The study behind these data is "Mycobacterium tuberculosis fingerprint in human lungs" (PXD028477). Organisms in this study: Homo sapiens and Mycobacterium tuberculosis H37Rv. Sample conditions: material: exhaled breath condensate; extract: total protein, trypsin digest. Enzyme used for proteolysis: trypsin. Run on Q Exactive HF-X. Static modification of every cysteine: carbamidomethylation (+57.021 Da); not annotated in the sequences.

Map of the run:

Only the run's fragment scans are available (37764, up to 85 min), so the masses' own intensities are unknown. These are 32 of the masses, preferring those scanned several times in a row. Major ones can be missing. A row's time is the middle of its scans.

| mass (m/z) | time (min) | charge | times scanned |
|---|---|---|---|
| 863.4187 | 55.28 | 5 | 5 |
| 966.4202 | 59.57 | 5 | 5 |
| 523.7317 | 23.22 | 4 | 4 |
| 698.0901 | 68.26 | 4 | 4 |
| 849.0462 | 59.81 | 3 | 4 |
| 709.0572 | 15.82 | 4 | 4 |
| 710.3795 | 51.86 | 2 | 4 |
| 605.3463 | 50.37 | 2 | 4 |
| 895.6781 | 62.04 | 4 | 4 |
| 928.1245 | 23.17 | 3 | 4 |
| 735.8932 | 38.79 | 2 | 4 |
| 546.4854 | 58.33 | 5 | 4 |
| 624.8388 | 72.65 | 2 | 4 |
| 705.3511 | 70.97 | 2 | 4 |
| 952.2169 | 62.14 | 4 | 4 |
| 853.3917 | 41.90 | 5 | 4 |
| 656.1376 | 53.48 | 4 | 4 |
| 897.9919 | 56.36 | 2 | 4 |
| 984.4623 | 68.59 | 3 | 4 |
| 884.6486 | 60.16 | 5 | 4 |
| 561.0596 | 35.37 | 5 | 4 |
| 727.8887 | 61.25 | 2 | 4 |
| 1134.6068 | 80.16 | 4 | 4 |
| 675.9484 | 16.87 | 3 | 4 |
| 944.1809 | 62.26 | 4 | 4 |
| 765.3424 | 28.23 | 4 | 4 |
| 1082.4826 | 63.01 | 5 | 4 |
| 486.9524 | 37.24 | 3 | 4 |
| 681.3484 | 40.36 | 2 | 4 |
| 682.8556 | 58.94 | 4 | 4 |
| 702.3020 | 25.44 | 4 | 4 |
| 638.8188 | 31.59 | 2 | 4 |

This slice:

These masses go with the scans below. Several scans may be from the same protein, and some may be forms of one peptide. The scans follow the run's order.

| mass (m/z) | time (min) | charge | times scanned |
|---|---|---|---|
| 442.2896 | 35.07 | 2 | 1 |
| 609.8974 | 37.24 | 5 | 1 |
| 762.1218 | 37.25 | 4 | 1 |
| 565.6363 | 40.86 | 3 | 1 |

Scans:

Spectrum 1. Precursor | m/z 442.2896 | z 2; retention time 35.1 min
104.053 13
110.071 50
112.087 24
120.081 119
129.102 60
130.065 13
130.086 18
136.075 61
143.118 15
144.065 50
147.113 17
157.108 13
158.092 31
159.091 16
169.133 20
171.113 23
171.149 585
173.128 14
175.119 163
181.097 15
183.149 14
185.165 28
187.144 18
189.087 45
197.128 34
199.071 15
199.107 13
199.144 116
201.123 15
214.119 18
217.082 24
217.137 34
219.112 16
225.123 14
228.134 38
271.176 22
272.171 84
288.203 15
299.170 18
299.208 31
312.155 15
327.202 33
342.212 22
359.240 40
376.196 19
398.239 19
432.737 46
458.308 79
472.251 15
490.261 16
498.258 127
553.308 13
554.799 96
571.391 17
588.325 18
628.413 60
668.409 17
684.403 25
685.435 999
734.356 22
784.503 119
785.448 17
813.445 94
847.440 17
Peak labels: 175.119 (y(1) +R), 288.203 (y(2) +L), 359.240 (y(3) +A), 458.308 (y(4) +V), 571.391 (y(5) +L), 628.413 (y(6) +G), 685.435 (y(7) +G), 784.503 (y(8) +V), 199.144 (b(2) +VV), 157.108 (y(1)-H2O), 158.092 (y(1)-NH3), 271.176 (y(2)-NH3), 342.212 (y(3)-NH3), 668.409 (y(7)-NH3), 171.149 (a(2)), 143.118 (GL-CO internal), 171.113 (GL internal), 214.119 (VGG internal), 228.134 (GGL internal), 327.202 (VGGL internal), 112.087 (immonium R-NH3)
Proposed peptide: VVGGLVALR
Est. probability: 99%

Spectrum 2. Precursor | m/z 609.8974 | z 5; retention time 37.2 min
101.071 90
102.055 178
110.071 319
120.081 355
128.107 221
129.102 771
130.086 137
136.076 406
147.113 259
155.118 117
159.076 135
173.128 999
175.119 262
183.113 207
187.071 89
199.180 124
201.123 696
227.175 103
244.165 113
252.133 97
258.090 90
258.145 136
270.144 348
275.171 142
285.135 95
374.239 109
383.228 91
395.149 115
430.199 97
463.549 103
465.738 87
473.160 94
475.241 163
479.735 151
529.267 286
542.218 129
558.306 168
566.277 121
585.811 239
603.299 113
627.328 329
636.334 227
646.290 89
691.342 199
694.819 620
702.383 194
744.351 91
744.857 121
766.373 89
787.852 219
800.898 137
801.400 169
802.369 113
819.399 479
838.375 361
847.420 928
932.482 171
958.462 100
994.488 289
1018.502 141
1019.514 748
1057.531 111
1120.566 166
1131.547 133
Peak labels: 175.119 (y(1) +R), 475.241 (y(3) +YH), 603.299 (y(4) +Q), 847.420 (y(6) +PF), 994.488 (y(7) +F), 1131.547 (y(8) +H), 566.277 (y(8)++), 646.290 (y(9)++ +C), 694.819 (y(10)++ +P), 463.549 (y(10)+++), 787.852 (y(12)++ +GE), 838.375 (y(13)++ +T), 430.199 (b(7)++), 958.462 (b(8) +V), 479.735 (b(8)++), 1057.531 (b(9) +V), 529.267 (b(9)++), 585.811 (b(10)++ +L), 636.334 (b(11)++ +T), 627.328 (b(11)-H2O++), 159.076 (TG internal), 173.128 (TV-CO internal), 183.113 (TV-H2O internal), 187.071 (GE internal), 201.123 (TV internal), 258.090 (PC internal), 258.145 (VTG internal), 285.135 (HF internal), 395.149 (PCH internal), 542.218 (PCHF internal), 101.071 (immonium Q), 102.055 (immonium E), 110.071 (immonium H), 120.081 (immonium F), 136.076 (immonium Y)
Proposed peptide: YKAEEHTVVLTVTGEPCHFPFQYHR
Est. probability: 99%

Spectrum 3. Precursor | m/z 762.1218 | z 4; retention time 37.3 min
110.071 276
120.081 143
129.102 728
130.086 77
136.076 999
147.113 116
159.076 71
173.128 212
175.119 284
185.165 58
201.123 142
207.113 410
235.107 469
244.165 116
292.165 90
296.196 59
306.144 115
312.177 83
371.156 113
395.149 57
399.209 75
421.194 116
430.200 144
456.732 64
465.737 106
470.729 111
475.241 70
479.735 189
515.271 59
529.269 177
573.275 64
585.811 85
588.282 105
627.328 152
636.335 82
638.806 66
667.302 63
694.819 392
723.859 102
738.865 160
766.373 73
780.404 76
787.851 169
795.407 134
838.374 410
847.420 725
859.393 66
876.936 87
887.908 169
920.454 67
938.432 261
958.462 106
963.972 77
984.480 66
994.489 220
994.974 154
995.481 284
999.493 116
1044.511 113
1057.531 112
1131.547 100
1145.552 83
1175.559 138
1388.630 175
The same neutral mass as scan 2, in a different charge state and at about the same time. Recurring here: that scan's y(1), y(3), y(6), y(7), y(8), y(10)++, y(12)++ and y(13)++.
Peak labels: 175.119 (y(1) +R), 312.177 (y(2) +H), 475.241 (y(3) +Y), 847.420 (y(6) +PFQ), 994.489 (y(7) +F), 1131.547 (y(8) +H), 1388.630 (y(10) +PC), 694.819 (y(10)++), 787.851 (y(12)++ +GE), 838.374 (y(13)++ +T), 887.908 (y(14)++ +V), 938.432 (y(15)++ +T), 994.974 (y(16)++ +L), 1044.511 (y(17)++ +V), 292.165 (b(2) +YK), 859.393 (b(7)), 430.200 (b(7)++), 958.462 (b(8) +V), 479.735 (b(8)++), 1057.531 (b(9) +V), 529.269 (b(9)++), 585.811 (b(10)++ +L), 636.335 (b(11)++ +T), 421.194 (b(7)-H2O++), 470.729 (b(8)-H2O++), 627.328 (b(11)-H2O++), 159.076 (TG internal), 173.128 (TV-CO internal), 201.123 (TV internal), 395.149 (PCH internal), 110.071 (immonium H), 120.081 (immonium F), 136.076 (immonium Y), 995.481 (y(16)++ 13C)
Proposed peptide: YKAEEHTVVLTVTGEPCHFPFQYHR
Est. probability: 99%

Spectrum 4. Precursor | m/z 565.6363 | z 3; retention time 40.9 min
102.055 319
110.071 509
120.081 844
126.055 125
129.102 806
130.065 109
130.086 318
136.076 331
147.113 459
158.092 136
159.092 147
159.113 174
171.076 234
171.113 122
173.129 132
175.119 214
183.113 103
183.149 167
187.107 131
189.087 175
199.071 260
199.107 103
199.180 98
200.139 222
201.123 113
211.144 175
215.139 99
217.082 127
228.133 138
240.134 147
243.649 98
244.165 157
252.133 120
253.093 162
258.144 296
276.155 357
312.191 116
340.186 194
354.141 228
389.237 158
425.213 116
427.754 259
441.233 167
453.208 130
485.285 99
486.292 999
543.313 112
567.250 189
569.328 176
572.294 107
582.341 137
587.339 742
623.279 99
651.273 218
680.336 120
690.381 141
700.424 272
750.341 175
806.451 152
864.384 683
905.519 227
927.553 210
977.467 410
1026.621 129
Peak labels: 147.113 (y(1) +K), 276.155 (y(2) +E), 389.237 (y(3) +L), 486.292 (y(4) +P), 243.649 (y(4)++), 587.339 (y(5) +T), 700.424 (y(6) +I), 927.553 (y(8) +NL), 1026.621 (y(9) +V), 582.341 (y(10)++ +H), 690.381 (y(12)++ +TD), 217.082 (b(2) +ES), 129.102 (y(1)-H2O), 130.086 (y(1)-NH3), 258.144 (y(2)-H2O), 569.328 (y(5)-H2O), 199.071 (b(2)-H2O), 651.273 (b(6)-H2O), 750.341 (b(7)-H2O), 864.384 (b(8)-H2O), 977.467 (b(9)-H2O), 102.055 (a(1)), 189.087 (a(2)), 159.113 (SV-CO internal), 171.113 (TP-CO internal), 173.129 (VT-CO internal), 183.113 (VT-H2O internal), 183.149 (PL-CO internal), 187.107 (SV internal), 199.107 (TP internal), 200.139 (NL-CO internal), 201.123 (VT internal), 211.144 (PL internal), 215.139 (IT internal), 228.133 (NL internal), 253.093 (DH internal), 312.191 (ITP internal), 340.186 (PLE internal), 354.141 (TDH internal), 441.233 (TPLE internal), 453.208 (VTDH internal), 110.071 (immonium H)
Proposed peptide: ESVTDHVNLITPLEK
Est. probability: 99%

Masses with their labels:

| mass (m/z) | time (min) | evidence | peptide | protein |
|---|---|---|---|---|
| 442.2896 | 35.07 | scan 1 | VVGGLVALR | F12 |
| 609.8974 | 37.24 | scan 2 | YKAEEHTVVLTVTGEPCHFPFQYHR | F12 |
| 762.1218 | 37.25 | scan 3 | YKAEEHTVVLTVTGEPCHFPFQYHR | F12 |
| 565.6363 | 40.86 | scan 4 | ESVTDHVNLITPLEK | APCS |

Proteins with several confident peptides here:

- Scans 1, 2 and 3: 2 peptides of Coagulation factor XII (F12, P00748). These scans cover residues 31-55 and 373-381 of its 615 residues.